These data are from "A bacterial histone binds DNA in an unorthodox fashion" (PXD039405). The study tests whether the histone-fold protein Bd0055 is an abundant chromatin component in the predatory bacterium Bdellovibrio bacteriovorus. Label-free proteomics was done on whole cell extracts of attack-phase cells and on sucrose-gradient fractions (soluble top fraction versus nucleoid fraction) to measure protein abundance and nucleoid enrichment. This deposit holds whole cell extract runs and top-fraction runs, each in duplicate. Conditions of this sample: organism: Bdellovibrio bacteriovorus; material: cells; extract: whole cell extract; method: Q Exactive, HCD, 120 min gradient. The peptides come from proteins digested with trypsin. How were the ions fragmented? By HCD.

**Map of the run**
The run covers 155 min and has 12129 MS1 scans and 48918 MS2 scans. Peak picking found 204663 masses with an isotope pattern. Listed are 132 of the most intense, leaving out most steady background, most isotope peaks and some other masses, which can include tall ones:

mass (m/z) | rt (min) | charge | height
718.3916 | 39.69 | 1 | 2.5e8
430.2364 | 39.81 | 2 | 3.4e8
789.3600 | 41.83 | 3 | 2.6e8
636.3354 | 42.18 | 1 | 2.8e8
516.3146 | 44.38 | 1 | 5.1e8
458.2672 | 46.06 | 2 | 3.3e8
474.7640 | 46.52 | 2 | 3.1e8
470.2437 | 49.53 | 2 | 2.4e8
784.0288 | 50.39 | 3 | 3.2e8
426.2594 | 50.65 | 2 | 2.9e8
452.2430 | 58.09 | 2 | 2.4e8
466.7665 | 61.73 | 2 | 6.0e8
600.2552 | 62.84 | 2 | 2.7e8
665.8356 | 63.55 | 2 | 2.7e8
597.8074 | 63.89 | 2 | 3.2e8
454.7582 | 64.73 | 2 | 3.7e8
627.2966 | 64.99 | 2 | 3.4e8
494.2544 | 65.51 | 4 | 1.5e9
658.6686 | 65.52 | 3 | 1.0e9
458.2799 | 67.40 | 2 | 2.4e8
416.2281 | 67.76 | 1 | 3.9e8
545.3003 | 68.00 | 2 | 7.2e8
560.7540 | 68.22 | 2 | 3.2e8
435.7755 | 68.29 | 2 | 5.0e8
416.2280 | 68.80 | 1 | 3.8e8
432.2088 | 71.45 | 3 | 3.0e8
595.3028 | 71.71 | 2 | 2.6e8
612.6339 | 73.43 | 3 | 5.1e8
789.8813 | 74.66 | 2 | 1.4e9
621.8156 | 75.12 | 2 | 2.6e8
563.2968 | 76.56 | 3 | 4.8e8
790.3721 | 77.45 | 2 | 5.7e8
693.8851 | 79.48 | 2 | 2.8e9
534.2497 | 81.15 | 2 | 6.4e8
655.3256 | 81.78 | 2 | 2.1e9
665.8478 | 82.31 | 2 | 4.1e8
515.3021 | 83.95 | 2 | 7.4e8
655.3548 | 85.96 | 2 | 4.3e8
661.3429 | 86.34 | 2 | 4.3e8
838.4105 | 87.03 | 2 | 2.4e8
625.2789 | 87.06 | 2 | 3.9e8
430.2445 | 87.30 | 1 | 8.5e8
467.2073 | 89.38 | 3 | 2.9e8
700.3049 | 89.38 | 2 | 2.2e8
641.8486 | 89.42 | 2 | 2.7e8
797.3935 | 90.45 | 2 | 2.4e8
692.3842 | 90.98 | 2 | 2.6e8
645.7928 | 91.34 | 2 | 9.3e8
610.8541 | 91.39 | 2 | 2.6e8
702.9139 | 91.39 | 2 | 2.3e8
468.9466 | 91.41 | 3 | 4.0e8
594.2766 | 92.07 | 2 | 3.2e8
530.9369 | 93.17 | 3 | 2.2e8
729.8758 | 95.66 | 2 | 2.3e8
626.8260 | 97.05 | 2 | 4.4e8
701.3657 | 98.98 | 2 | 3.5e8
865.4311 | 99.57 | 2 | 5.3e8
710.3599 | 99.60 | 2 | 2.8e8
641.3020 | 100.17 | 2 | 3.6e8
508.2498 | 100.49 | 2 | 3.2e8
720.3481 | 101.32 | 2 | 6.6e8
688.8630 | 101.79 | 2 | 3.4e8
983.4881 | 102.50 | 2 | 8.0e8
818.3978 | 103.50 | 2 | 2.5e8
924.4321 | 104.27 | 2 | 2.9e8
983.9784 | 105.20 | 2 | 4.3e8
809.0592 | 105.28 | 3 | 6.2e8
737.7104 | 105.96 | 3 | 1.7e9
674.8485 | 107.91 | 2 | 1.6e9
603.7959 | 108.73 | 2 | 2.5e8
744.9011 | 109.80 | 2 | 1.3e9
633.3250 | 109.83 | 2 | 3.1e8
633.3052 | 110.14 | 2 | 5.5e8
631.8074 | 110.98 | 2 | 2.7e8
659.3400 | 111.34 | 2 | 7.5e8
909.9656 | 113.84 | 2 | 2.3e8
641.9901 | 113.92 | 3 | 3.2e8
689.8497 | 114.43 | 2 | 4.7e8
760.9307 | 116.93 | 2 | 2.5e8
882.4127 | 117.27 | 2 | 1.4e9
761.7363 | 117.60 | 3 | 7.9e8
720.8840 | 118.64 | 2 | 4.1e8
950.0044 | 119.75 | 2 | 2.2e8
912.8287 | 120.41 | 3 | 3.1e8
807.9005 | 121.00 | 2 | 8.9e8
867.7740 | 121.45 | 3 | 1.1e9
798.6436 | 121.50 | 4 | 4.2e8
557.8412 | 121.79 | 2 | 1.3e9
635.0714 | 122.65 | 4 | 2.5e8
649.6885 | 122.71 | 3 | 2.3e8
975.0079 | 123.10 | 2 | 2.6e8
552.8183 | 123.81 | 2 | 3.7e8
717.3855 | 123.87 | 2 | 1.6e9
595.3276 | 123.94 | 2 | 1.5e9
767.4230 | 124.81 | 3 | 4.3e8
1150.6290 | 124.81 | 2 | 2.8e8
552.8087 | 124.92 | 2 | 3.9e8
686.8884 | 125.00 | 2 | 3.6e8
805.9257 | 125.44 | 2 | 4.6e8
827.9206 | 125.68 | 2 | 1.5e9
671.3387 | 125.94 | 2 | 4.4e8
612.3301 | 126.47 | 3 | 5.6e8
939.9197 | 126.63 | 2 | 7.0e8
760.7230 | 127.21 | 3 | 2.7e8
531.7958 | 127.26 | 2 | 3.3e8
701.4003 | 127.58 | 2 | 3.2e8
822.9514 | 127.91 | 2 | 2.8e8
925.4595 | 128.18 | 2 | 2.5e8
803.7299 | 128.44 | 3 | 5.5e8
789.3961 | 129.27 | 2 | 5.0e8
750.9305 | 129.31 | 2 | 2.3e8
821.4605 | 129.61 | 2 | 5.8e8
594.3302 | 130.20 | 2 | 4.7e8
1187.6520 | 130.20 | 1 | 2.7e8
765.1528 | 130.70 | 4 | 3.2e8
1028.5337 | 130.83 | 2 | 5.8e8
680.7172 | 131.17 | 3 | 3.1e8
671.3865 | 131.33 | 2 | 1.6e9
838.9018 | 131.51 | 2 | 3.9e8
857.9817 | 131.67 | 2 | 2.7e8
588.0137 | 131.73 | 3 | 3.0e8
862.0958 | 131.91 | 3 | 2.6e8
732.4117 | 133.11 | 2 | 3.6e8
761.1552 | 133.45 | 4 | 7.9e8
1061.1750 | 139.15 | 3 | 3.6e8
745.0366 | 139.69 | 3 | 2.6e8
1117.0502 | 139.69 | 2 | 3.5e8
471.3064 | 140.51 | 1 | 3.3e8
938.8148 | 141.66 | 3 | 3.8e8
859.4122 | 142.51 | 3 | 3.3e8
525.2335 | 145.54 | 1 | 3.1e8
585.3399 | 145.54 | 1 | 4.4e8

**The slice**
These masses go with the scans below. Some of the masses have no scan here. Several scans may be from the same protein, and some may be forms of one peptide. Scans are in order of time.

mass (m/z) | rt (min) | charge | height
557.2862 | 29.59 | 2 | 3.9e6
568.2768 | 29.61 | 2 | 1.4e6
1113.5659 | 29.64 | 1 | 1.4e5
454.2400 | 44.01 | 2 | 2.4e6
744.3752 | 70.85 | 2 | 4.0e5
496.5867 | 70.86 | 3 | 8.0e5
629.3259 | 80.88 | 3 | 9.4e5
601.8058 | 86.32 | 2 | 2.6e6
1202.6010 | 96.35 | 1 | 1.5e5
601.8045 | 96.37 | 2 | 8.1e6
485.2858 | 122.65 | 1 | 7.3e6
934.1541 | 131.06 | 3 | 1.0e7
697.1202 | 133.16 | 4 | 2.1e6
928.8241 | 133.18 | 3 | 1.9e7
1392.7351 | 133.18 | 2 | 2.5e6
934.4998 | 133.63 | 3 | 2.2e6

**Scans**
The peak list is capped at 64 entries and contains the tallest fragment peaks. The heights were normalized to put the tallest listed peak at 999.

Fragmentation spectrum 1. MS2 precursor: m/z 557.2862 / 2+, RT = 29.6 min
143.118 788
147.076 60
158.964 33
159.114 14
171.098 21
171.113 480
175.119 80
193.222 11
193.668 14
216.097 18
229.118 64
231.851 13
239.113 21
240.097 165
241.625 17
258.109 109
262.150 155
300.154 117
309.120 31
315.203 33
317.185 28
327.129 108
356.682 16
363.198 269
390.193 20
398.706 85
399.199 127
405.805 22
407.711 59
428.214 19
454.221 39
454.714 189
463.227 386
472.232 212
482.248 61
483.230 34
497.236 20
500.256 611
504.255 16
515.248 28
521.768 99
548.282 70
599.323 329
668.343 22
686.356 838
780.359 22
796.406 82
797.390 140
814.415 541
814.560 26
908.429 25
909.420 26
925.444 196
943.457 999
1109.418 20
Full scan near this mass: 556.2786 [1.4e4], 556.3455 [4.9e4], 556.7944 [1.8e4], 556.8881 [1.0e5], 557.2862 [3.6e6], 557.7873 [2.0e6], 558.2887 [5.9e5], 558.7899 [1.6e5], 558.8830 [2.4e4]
Call: AVEQSVHTSR
Chance of being right: 99%
Source protein: DNA-directed RNA polymerase subunit beta' (rpoC, Q6MJ10)
Peak labels:
143.118 788 a2
147.076 60 ?
158.964 33 ?
159.114 14 ?
171.098 21 ?
171.113 480 b2
175.119 80 y1
193.222 11 ?
193.668 14 ?
216.097 18 int. QS
229.118 64 int. VE
231.851 13 ?
239.113 21 int. HT
240.097 165 int. EQ-H2O
241.625 17 ?
258.109 109 int. EQ
262.150 155 y2
300.154 117 b3
309.120 31 ?
315.203 33 ?
317.185 28 ?
327.129 108 ?
356.682 16 ?
363.198 269 y3
390.193 20 ?
398.706 85 y7-H2O(2+)
399.199 127 y7-NH3(2+)
405.805 22 ?
407.711 59 y7(2+)
428.214 19 b4
454.221 39 ?
454.714 189 ?
463.227 386 y8-H2O(2+)
472.232 212 y8(2+)
482.248 61 y4-H2O
483.230 34 y4-NH3
497.236 20 b5-H2O
500.256 611 y4
504.255 16 ?
515.248 28 b5
521.768 99 y9(2+)
548.282 70 parent-H2O(2+)
599.323 329 y5
668.343 22 y6-H2O
686.356 838 y6
780.359 22 ?
796.406 82 y7-H2O
797.390 140 y7-NH3
814.415 541 y7
814.560 26 ?
908.429 25 ?
909.420 26 ?
925.444 196 y8-H2O
943.457 999 y8
1109.418 20 ?

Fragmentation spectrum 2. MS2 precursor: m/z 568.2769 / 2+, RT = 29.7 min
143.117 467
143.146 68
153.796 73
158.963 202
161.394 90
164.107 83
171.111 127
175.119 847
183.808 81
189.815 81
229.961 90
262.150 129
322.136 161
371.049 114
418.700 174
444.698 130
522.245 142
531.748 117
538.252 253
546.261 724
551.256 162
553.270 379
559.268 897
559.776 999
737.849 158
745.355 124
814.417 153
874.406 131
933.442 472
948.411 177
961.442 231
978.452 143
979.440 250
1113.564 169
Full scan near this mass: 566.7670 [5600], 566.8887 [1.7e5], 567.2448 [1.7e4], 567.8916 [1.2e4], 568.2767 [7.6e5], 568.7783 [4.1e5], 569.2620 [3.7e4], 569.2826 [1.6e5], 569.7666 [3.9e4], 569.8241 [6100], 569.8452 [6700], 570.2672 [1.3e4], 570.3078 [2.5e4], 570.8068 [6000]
Call: AVEQSVHTSR with a sodium ion in place of a proton (+21.982 Da) (unlocalised)
Chance of being right: 30%
Source protein: DNA-directed RNA polymerase subunit beta' (rpoC, Q6MJ10), if the peptide is right
Peak labels:
143.117 467 a2
143.146 68 ?
153.796 73 ?
158.963 202 ?
161.394 90 ?
164.107 83 ?
171.111 127 b2
175.119 847 y1
183.808 81 ?
189.815 81 ?
229.961 90 ?
262.150 129 y2
322.136 161 b3
371.049 114 ?
418.700 174 ?
444.698 130 ?
522.245 142 ?
531.748 117 ?
538.252 253 ?
546.261 724 ?
551.256 162 ?
553.270 379 ?
559.268 897 parent-H2O(2+)
559.776 999 ?
737.849 158 ?
745.355 124 ?
814.417 153 y7
874.406 131 b8
933.442 472 a9
948.411 177 y8-NH3
961.442 231 b9
978.452 143 ?
979.440 250 ?
1113.564 169 ?

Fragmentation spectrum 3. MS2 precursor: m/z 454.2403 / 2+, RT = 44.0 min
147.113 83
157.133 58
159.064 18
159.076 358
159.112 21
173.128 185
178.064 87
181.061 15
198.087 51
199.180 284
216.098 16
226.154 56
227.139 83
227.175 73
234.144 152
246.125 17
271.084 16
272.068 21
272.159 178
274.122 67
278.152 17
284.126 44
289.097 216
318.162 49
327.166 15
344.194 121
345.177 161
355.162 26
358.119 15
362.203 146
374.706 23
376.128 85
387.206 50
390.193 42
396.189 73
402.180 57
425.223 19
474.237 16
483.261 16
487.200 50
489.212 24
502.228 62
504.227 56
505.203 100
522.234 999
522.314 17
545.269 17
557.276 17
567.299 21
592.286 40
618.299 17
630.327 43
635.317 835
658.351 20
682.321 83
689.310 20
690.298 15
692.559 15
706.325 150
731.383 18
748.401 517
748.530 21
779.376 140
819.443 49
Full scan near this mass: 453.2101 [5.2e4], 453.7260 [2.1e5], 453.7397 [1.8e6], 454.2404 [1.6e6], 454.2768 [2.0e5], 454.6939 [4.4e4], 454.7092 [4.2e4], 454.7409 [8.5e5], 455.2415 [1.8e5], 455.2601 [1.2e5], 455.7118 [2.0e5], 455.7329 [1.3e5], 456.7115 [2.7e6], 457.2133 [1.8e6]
Call: SALIC(cam)QSK as its M+1 isotope
Chance of being right: 99%
Source protein: DNA-directed RNA polymerase subunit beta' (rpoC, Q6MJ10)
Peak labels:
147.113 83 y1
157.133 58 ?
159.064 18 ?
159.076 358 b2
159.112 21 ?
173.128 185 ?
178.064 87 ?
181.061 15 ?
198.087 51 int. QS-H2O
199.180 284 int. LI-CO
216.098 16 int. QS
226.154 56 ?
227.139 83 ?
227.175 73 int. LI
234.144 152 y2
246.125 17 int. IC(cam)-CO
271.084 16 ?
272.068 21 ?
272.159 178 b3
274.122 67 int. IC(cam)
278.152 17 ?
284.126 44 ?
289.097 216 int. C(cam)Q
318.162 49 y5(2+)
327.166 15 ?
344.194 121 y3-H2O
345.177 161 y3-NH3
355.162 26 ?
358.119 15 int. C(cam)QS-H2O
362.203 146 y3
374.706 23 y6(2+)
376.128 85 int. C(cam)QS
387.206 50 int. LIC(cam)
390.193 42 ?
396.189 73 ?
402.180 57 int. IC(cam)Q
425.223 19 ?
474.237 16 ?
483.261 16 ?
487.200 50 ?
489.212 24 int. IC(cam)QS
502.228 62 ?
504.227 56 y4-H2O
505.203 100 y4-NH3
522.234 999 y4
522.314 17 ?
545.269 17 b5
557.276 17 ?
567.299 21 ?
592.286 40 ?
618.299 17 ?
630.327 43 ?
635.317 835 y5
658.351 20 ?
682.321 83 ?
689.310 20 ?
690.298 15 ?
692.559 15 ?
706.325 150 ?
731.383 18 ?
748.401 517 y6
748.530 21 ?
779.376 140 ?
819.443 49 y7

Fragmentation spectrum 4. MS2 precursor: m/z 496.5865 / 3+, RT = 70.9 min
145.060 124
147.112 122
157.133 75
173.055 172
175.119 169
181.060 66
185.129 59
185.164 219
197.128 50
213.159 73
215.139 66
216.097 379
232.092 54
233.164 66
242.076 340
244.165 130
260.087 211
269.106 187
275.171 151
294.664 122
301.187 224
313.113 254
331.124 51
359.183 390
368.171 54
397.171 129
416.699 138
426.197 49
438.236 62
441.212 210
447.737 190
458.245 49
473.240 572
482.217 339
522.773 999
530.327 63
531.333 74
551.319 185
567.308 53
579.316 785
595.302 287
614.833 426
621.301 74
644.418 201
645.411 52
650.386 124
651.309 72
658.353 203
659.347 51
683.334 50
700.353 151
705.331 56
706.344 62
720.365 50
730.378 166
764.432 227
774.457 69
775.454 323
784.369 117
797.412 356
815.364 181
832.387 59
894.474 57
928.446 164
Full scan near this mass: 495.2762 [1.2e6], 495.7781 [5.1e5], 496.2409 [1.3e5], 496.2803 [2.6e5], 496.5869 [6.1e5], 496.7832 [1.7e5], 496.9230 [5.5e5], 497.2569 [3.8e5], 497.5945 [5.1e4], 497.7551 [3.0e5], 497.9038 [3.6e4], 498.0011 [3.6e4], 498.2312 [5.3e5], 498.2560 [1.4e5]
Call: N(deam)GSALVIDEAGRER
Chance of being right: 98%
Source protein: DNA-directed RNA polymerase subunit beta' (rpoC, Q6MJ10)
Peak labels:
145.060 124 a2
147.112 122 ?
157.133 75 int. AL-CO
173.055 172 b2
175.119 169 y1
181.060 66 ?
185.129 59 int. AL
185.164 219 int. LV-CO
197.128 50 ?
213.159 73 int. LV
215.139 66 ?
216.097 379 int. GSA
232.092 54 a3
233.164 66 ?
242.076 340 b3-H2O
244.165 130 ?
260.087 211 b3
269.106 187 ?
275.171 151 ?
294.664 122 y5(2+)
301.187 224 ?
313.113 254 b4-H2O
331.124 51 b4
359.183 390 y6(2+)
368.171 54 ?
397.171 129 ?
416.699 138 y7(2+)
426.197 49 b5-H2O
438.236 62 ?
441.212 210 ?
447.737 190 ?
458.245 49 y13(3+)
473.240 572 y8(2+)
482.217 339 ?
522.773 999 y9(2+)
530.327 63 ?
531.333 74 ?
551.319 185 ?
567.308 53 ?
579.316 785 y10(2+)
595.302 287 ?
614.833 426 y11(2+)
621.301 74 ?
644.418 201 ?
645.411 52 ?
650.386 124 ?
651.309 72 ?
658.353 203 y12(2+)
659.347 51 ?
683.334 50 ?
700.353 151 ?
705.331 56 ?
706.344 62 ?
720.365 50 ?
730.378 166 ?
764.432 227 ?
774.457 69 ?
775.454 323 ?
784.369 117 ?
797.412 356 ?
815.364 181 y7-NH3
832.387 59 y7
894.474 57 ?
928.446 164 y8-NH3

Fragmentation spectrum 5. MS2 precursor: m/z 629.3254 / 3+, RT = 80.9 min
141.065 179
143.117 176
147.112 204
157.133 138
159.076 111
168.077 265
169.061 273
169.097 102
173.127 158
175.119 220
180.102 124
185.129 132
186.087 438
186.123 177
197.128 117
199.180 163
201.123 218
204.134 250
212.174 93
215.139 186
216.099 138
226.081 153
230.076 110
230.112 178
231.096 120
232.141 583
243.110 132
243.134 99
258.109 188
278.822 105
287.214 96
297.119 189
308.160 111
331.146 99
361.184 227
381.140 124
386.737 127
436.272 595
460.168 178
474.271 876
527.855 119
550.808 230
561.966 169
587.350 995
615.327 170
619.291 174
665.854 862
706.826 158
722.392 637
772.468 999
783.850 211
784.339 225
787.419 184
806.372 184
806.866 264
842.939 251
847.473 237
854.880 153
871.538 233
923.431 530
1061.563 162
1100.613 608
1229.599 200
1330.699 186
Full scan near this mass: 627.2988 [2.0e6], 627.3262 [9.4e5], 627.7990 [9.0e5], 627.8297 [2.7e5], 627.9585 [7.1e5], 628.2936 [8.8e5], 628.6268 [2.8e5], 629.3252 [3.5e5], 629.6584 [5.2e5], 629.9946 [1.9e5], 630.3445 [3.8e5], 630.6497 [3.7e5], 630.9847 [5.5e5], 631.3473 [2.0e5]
Call: ANQEITENDVK(cam)IIEGR
Chance of being right: 90%
Source protein: DNA-directed RNA polymerase subunit beta' (rpoC, Q6MJ10)
Peak labels:
141.065 179 ?
143.117 176 ?
147.112 204 ?
157.133 138 ?
159.076 111 ?
168.077 265 b2-H2O
169.061 273 b2-NH3
169.097 102 ?
173.127 158 ?
175.119 220 y1
180.102 124 ?
185.129 132 ?
186.087 438 b2
186.123 177 ?
197.128 117 int. IT-H2O
199.180 163 ?
201.123 218 ?
204.134 250 ?
212.174 93 ?
215.139 186 int. IT
216.099 138 ?
226.081 153 ?
230.076 110 int. ND
230.112 178 int. QE-CO
231.096 120 int. TE
232.141 583 y2
243.110 132 int. NQ
243.134 99 int. EI
258.109 188 int. QE
278.822 105 ?
287.214 96 ?
297.119 189 b3-NH3
308.160 111 ?
331.146 99 ?
361.184 227 y3
381.140 124 ?
386.737 127 y6(2+)
436.272 595 y7(2+)
460.168 178 int. TEND
474.271 876 y4
527.855 119 ?
550.808 230 y9(2+)
561.966 169 ?
587.350 995 y5
615.327 170 y10(2+)
619.291 174 ?
665.854 862 y11(2+)
706.826 158 ?
722.392 637 y12(2+)
772.468 999 y6
783.850 211 ?
784.339 225 ?
787.419 184 ?
806.372 184 ?
806.866 264 ?
842.939 251 ?
847.473 237 ?
854.880 153 ?
871.538 233 y7
923.431 530 ?
1061.563 162 ?
1100.613 608 y9
1229.599 200 ?
1330.699 186 y11

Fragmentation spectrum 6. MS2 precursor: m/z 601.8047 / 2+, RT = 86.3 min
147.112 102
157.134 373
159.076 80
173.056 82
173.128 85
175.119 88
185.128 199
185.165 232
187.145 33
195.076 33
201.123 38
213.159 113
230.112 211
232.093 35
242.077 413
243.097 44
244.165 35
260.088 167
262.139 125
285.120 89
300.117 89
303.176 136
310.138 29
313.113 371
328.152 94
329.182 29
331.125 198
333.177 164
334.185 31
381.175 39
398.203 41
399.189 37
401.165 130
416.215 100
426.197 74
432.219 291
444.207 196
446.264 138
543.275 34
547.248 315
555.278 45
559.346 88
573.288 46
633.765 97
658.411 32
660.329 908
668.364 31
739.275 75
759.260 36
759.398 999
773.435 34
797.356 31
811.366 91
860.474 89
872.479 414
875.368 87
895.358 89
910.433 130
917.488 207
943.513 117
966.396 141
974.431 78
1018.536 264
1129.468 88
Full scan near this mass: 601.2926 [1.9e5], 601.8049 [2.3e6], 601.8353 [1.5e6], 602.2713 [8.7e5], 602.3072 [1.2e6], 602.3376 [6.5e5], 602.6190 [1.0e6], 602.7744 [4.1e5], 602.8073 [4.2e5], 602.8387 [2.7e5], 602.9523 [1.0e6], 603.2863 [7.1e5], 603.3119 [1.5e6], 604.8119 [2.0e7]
Relative to scan 4, this peptide measures about 285.14 Da lighter. The peaks in common include that scan's b2, b3, b4 and y1. Moved by the same mass: that scan's y7 to 547.25 (y5 here).
Call: N(deam)GSALVIDEAGR
Chance of being right: 99%
Source protein: DNA-directed RNA polymerase subunit beta' (rpoC, Q6MJ10)
Peak labels:
147.112 102 ?
157.134 373 int. AL-CO
159.076 80 int. SA
173.056 82 b2
173.128 85 ?
175.119 88 y1
185.128 199 int. AL
185.165 232 int. LV-CO
187.145 33 ?
195.076 33 ?
201.123 38 ?
213.159 113 int. LV
230.112 211 ?
232.093 35 a3
242.077 413 b3-H2O
243.097 44 ?
244.165 35 ?
260.088 167 b3
262.139 125 ?
285.120 89 ?
300.117 89 ?
303.176 136 y3
310.138 29 ?
313.113 371 b4-H2O
328.152 94 ?
329.182 29 int. GSAL
331.125 198 b4
333.177 164 ?
334.185 31 ?
381.175 39 ?
398.203 41 ?
399.189 37 ?
401.165 130 ?
416.215 100 a5
426.197 74 b5-H2O
432.219 291 y4
444.207 196 b5
446.264 138 ?
543.275 34 b6
547.248 315 y5
555.278 45 ?
559.346 88 ?
573.288 46 ?
633.765 97 ?
658.411 32 ?
660.329 908 y6
668.364 31 ?
739.275 75 ?
759.260 36 ?
759.398 999 y7
773.435 34 ?
797.356 31 ?
811.366 91 ?
860.474 89 ?
872.479 414 y8
875.368 87 ?
895.358 89 ?
910.433 130 ?
917.488 207 ?
943.513 117 y9
966.396 141 ?
974.431 78 ?
1018.536 264 ?
1129.468 88 ?

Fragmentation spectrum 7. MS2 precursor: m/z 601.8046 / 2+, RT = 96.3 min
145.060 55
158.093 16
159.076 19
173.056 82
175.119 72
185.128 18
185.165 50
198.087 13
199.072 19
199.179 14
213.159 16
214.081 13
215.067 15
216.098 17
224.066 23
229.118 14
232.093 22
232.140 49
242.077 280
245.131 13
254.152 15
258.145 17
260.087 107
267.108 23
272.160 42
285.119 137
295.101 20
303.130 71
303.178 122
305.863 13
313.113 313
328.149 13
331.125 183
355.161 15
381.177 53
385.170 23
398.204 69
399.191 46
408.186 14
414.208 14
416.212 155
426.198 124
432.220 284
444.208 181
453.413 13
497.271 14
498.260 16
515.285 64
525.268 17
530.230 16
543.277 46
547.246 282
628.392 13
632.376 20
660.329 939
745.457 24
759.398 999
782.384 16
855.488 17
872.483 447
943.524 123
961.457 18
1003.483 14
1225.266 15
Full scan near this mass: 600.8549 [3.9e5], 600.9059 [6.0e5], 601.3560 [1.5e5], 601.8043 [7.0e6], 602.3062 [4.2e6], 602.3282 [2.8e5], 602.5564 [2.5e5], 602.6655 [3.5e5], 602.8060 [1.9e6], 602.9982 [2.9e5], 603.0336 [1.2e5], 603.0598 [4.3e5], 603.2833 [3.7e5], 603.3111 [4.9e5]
The same precursor as scan 6, but 10 min later. Recurring here: scan 6's y1, y3, y4, y5, y6, y7, y8 and y9.
Call: N(deam)GSALVIDEAGR
Chance of being right: 99%
Source protein: DNA-directed RNA polymerase subunit beta' (rpoC, Q6MJ10)
Peak labels:
145.060 55 a2
158.093 16 y1-NH3
159.076 19 int. SA
173.056 82 b2
175.119 72 y1
185.128 18 int. AL
185.165 50 int. LV-CO
198.087 13 int. GSA-H2O
199.072 19 ?
199.179 14 ?
213.159 16 int. LV
214.081 13 ?
215.067 15 ?
216.098 17 int. GSA
224.066 23 ?
229.118 14 int. ID
232.093 22 a3
232.140 49 y2
242.077 280 b3-H2O
245.131 13 ?
254.152 15 int. SAL-H2O
258.145 17 ?
260.087 107 b3
267.108 23 ?
272.160 42 int. SAL
285.119 137 ?
295.101 20 ?
303.130 71 a4
303.178 122 y3
305.863 13 ?
313.113 313 b4-H2O
328.149 13 ?
331.125 183 b4
355.161 15 ?
381.177 53 ?
385.170 23 ?
398.204 69 ?
399.191 46 ?
408.186 14 ?
414.208 14 y4-H2O
416.212 155 a5
426.198 124 b5-H2O
432.220 284 y4
444.208 181 b5
453.413 13 ?
497.271 14 ?
498.260 16 ?
515.285 64 a6
525.268 17 b6-H2O
530.230 16 ?
543.277 46 b6
547.246 282 y5
628.392 13 ?
632.376 20 ?
660.329 939 y6
745.457 24 ?
759.398 999 y7
782.384 16 ?
855.488 17 ?
872.483 447 y8
943.524 123 y9
961.457 18 ?
1003.483 14 ?
1225.266 15 ?

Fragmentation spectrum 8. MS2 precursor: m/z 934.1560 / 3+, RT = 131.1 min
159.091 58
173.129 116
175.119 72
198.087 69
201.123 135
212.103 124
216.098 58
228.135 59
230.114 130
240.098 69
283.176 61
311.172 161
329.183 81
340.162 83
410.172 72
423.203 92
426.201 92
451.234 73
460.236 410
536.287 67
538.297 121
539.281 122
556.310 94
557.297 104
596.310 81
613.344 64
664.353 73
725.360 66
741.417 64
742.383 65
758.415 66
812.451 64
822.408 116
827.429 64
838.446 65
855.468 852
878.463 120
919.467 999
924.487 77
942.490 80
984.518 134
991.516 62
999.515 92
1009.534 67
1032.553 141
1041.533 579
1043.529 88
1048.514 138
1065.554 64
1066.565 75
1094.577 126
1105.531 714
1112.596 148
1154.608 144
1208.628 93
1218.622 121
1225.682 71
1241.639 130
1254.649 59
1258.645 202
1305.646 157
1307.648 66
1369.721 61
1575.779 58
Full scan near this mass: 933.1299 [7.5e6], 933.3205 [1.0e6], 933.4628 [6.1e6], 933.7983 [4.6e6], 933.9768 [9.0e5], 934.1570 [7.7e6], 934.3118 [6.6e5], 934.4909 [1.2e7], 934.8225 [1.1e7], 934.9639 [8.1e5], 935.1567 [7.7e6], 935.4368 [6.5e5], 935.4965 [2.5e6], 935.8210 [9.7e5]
Call: GATVNLGETVGIIAAQSIGEPGTQLTM(ox)R
Chance of being right: 99%
Source protein: DNA-directed RNA polymerase subunit beta' (rpoC, Q6MJ10)
Peak labels:
159.091 58 ?
173.129 116 int. TV-CO
175.119 72 y1
198.087 69 int. QS-H2O
201.123 135 int. TV
212.103 124 y3(2+)
216.098 58 int. QS
228.135 59 int. NL
230.114 130 b3
240.098 69 ?
283.176 61 ?
311.172 161 b4-H2O
329.183 81 b4
340.162 83 ?
410.172 72 ?
423.203 92 y3
426.201 92 b5-NH3
451.234 73 y8-H2O(2+)
460.236 410 y8(2+)
536.287 67 y4
538.297 121 b6-H2O
539.281 122 b6-NH3
556.310 94 b6
557.297 104 ?
596.310 81 b7-NH3
613.344 64 ?
664.353 73 y5
725.360 66 ?
741.417 64 ?
742.383 65 b8
758.415 66 y7-CH4SO
812.451 64 ?
822.408 116 y7
827.429 64 ?
838.446 65 ?
855.468 852 y8-CH4SO
878.463 120 ?
919.467 999 y8
924.487 77 b10-H2O
942.490 80 b10
984.518 134 y9-CH4SO
991.516 62 ?
999.515 92 b11
1009.534 67 ?
1032.553 141 ?
1041.533 579 y10-CH4SO
1043.529 88 ?
1048.514 138 y9
1065.554 64 ?
1066.565 75 ?
1094.577 126 y21(2+)
1105.531 714 y10
1112.596 148 b12
1154.608 144 ?
1208.628 93 ?
1218.622 121 y11
1225.682 71 b13
1241.639 130 ?
1254.649 59 ?
1258.645 202 ?
1305.646 157 y12
1307.648 66 ?
1369.721 61 ?
1575.779 58 y15

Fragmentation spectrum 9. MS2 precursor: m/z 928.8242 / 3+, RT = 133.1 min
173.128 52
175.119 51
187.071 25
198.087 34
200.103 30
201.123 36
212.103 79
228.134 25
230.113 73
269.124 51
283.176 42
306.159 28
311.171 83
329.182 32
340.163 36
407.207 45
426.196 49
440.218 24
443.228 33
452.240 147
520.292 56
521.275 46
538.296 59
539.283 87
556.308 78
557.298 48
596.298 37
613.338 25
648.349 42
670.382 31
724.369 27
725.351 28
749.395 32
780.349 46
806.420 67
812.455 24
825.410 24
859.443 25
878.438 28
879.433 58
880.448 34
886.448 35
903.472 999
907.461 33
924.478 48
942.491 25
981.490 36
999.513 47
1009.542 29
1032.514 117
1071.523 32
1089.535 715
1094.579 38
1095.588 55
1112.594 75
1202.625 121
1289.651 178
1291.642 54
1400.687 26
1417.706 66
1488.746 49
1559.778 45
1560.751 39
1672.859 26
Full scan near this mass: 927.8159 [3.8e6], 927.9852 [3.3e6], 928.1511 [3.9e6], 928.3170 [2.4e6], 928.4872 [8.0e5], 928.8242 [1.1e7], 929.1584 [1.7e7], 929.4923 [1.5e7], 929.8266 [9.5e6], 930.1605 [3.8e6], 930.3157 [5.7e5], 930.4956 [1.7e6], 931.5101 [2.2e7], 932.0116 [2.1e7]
Against scan 8, the neutral mass is about 16.00 Da lighter. Recurring here: that scan's b3, b4, b6, b10, b11, b12 and y1. Shifted by that mass: scan 8's y3 to 407.21, y4 to 520.29, y5 to 648.35, y7 to 806.42, y8 to 903.47.
Call: GATVNLGETVGIIAAQSIGEPGTQLTMR
Chance of being right: 99%
Source protein: DNA-directed RNA polymerase subunit beta' (rpoC, Q6MJ10)
Peak labels:
173.128 52 int. TV-CO
175.119 51 y1
187.071 25 int. GE
198.087 34 ?
200.103 30 int. AQ
201.123 36 int. TV
212.103 79 b3-H2O
228.134 25 int. NL
230.113 73 b3
269.124 51 ?
283.176 42 ?
306.159 28 y2
311.171 83 b4-H2O
329.182 32 b4
340.163 36 ?
407.207 45 y3
426.196 49 b5-NH3
440.218 24 ?
443.228 33 b5
452.240 147 y8(2+)
520.292 56 y4
521.275 46 ?
538.296 59 b6-H2O
539.283 87 b6-NH3
556.308 78 b6
557.298 48 ?
596.298 37 b7-NH3
613.338 25 ?
648.349 42 y5
670.382 31 ?
724.369 27 b8-H2O
725.351 28 b8-NH3
749.395 32 y6
780.349 46 ?
806.420 67 y7
812.455 24 ?
825.410 24 b9-H2O
859.443 25 ?
878.438 28 ?
879.433 58 ?
880.448 34 ?
886.448 35 y8-NH3
903.472 999 y8
907.461 33 ?
924.478 48 b10-H2O
942.491 25 b10
981.490 36 ?
999.513 47 b11
1009.542 29 ?
1032.514 117 y9
1071.523 32 y10-H2O
1089.535 715 y10
1094.579 38 b12-H2O
1095.588 55 ?
1112.594 75 b12
1202.625 121 y11
1289.651 178 y12
1291.642 54 ?
1400.687 26 y13-NH3
1417.706 66 y13
1488.746 49 y14
1559.778 45 y15
1560.751 39 ?
1672.859 26 y16

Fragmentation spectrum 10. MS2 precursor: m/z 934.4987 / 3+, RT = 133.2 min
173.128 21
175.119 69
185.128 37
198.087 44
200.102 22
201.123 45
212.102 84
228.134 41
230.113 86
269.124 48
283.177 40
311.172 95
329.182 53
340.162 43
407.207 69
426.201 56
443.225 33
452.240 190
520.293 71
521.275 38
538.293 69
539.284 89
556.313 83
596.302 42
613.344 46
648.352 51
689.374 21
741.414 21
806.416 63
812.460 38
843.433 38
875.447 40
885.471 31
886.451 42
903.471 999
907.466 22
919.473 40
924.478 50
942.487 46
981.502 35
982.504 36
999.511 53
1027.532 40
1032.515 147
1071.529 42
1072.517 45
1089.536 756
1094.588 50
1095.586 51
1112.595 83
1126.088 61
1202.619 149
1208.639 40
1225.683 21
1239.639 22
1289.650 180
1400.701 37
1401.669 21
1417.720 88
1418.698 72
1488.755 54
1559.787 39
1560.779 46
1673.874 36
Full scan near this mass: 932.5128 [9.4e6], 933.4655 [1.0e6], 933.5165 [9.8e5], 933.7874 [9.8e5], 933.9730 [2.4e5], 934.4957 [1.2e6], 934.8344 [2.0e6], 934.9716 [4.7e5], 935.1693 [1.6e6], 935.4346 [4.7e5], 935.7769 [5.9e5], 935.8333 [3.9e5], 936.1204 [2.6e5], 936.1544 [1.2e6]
Call: GATVNLGETVGIIAAQSIGEP(ox)GTQLTMR as its M+1 isotope
Chance of being right: 90%
Source protein: DNA-directed RNA polymerase subunit beta' (rpoC, Q6MJ10)
Peak labels:
173.128 21 ?
175.119 69 y1
185.128 37 ?
198.087 44 ?
200.102 22 ?
201.123 45 ?
212.102 84 b3-H2O
228.134 41 ?
230.113 86 b3
269.124 48 ?
283.177 40 ?
311.172 95 b4-H2O
329.182 53 b4
340.162 43 ?
407.207 69 y3
426.201 56 b5-NH3
443.225 33 b5
452.240 190 ?
520.293 71 y4
521.275 38 ?
538.293 69 b6-H2O
539.284 89 b6-NH3
556.313 83 b6
596.302 42 b7-NH3
613.344 46 ?
648.352 51 y5
689.374 21 ?
741.414 21 ?
806.416 63 y7
812.460 38 ?
843.433 38 b9
875.447 40 ?
885.471 31 ?
886.451 42 ?
903.471 999 ?
907.466 22 ?
919.473 40 y8
924.478 50 b10-H2O
942.487 46 b10
981.502 35 b11-H2O
982.504 36 b11-H2O 13C
999.511 53 b11
1027.532 40 ?
1032.515 147 ?
1071.529 42 ?
1072.517 45 ?
1089.536 756 ?
1094.588 50 ?
1095.586 51 b12-NH3
1112.595 83 b12
1126.088 61 ?
1202.619 149 ?
1208.639 40 b13-NH3
1225.683 21 b13
1239.639 22 ?
1289.650 180 ?
1400.701 37 ?
1401.669 21 ?
1417.720 88 ?
1418.698 72 ?
1488.755 54 ?
1559.787 39 ?
1560.779 46 ?
1673.874 36 ?

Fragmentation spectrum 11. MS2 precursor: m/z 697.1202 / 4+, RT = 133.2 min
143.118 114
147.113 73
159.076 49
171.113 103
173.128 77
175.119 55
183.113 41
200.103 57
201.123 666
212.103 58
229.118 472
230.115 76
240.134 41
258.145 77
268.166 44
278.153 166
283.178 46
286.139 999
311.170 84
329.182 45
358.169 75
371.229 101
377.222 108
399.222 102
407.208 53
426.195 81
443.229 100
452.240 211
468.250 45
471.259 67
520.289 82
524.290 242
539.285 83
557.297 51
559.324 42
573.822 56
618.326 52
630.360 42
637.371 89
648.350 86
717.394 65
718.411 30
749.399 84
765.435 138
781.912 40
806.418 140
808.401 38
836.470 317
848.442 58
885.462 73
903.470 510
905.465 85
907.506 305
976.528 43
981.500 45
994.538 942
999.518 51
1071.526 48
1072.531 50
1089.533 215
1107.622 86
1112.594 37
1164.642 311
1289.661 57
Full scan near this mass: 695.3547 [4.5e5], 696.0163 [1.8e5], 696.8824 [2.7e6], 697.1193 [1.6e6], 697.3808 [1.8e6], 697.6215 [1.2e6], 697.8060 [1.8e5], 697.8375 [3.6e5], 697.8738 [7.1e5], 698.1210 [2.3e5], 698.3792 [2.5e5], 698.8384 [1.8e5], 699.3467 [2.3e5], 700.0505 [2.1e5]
Call: GATVNLGETVGIIAAQSIGEPGTQLTMR as its M+1 isotope
Chance of being right: 99%
Source protein: DNA-directed RNA polymerase subunit beta' (rpoC, Q6MJ10)
Peak labels:
143.118 114 ?
147.113 73 ?
159.076 49 ?
171.113 103 ?
173.128 77 ?
175.119 55 y1
183.113 41 ?
200.103 57 ?
201.123 666 ?
212.103 58 b3-H2O
229.118 472 ?
230.115 76 b3
240.134 41 int. TVG-H2O
258.145 77 int. TVG
268.166 44 ?
278.153 166 ?
283.178 46 ?
286.139 999 ?
311.170 84 b4-H2O
329.182 45 b4
358.169 75 ?
371.229 101 int. TVGI
377.222 108 ?
399.222 102 ?
407.208 53 y3
426.195 81 b5-NH3
443.229 100 b5
452.240 211 y8(2+)
468.250 45 ?
471.259 67 ?
520.289 82 y4
524.290 242 ?
539.285 83 b6-NH3
557.297 51 ?
559.324 42 ?
573.822 56 ?
618.326 52 ?
630.360 42 ?
637.371 89 ?
648.350 86 y5
717.394 65 ?
718.411 30 ?
749.399 84 y6
765.435 138 ?
781.912 40 ?
806.418 140 y7
808.401 38 ?
836.470 317 ?
848.442 58 ?
885.462 73 y8-H2O
903.470 510 y8
905.465 85 ?
907.506 305 ?
976.528 43 ?
981.500 45 b11-H2O
994.538 942 ?
999.518 51 b11
1071.526 48 y10-H2O
1072.531 50 y10-H2O 13C
1089.533 215 y10
1107.622 86 ?
1112.594 37 b12
1164.642 311 ?
1289.661 57 y12

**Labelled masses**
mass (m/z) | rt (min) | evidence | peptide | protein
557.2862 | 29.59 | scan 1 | AVEQSVHTSR | rpoC
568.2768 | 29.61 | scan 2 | AVEQSVHTSR + a sodium ion in place of a proton (+21.982 Da) (site open) (only a guess) | rpoC, if the peptide is right
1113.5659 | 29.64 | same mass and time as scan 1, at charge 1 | AVEQSVHTSR | rpoC
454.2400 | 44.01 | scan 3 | SALIC(cam)QSK as its M+1 isotope | rpoC
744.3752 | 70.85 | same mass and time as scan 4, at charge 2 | N(deam)GSALVIDEAGRER | rpoC
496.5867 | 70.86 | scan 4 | N(deam)GSALVIDEAGRER | rpoC
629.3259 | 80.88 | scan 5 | ANQEITENDVK(cam)IIEGR | rpoC
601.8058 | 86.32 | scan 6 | N(deam)GSALVIDEAGR | rpoC
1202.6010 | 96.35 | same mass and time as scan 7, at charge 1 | N(deam)GSALVIDEAGR | rpoC
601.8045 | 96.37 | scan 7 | N(deam)GSALVIDEAGR | rpoC
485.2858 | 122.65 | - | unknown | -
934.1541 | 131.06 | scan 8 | GATVNLGETVGIIAAQSIGEPGTQLTM(ox)R | rpoC
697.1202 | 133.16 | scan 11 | GATVNLGETVGIIAAQSIGEPGTQLTMR as its M+1 isotope | rpoC
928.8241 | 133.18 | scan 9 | GATVNLGETVGIIAAQSIGEPGTQLTMR | rpoC
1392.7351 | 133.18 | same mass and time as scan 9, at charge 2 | GATVNLGETVGIIAAQSIGEPGTQLTMR | rpoC
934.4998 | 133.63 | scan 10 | GATVNLGETVGIIAAQSIGEP(ox)GTQLTMR as its M+1 isotope | rpoC

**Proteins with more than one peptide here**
- Scans 1, 3, 4, 5, 6, 7, 8, 9, 10 and 11: 6 peptides of DNA-directed RNA polymerase subunit beta' (rpoC, Q6MJ10). These scans cover residues 846-861, 870-877, 892-919, 930-939 and 965-978 of its 1375 residues. Scan 2 may belong here too.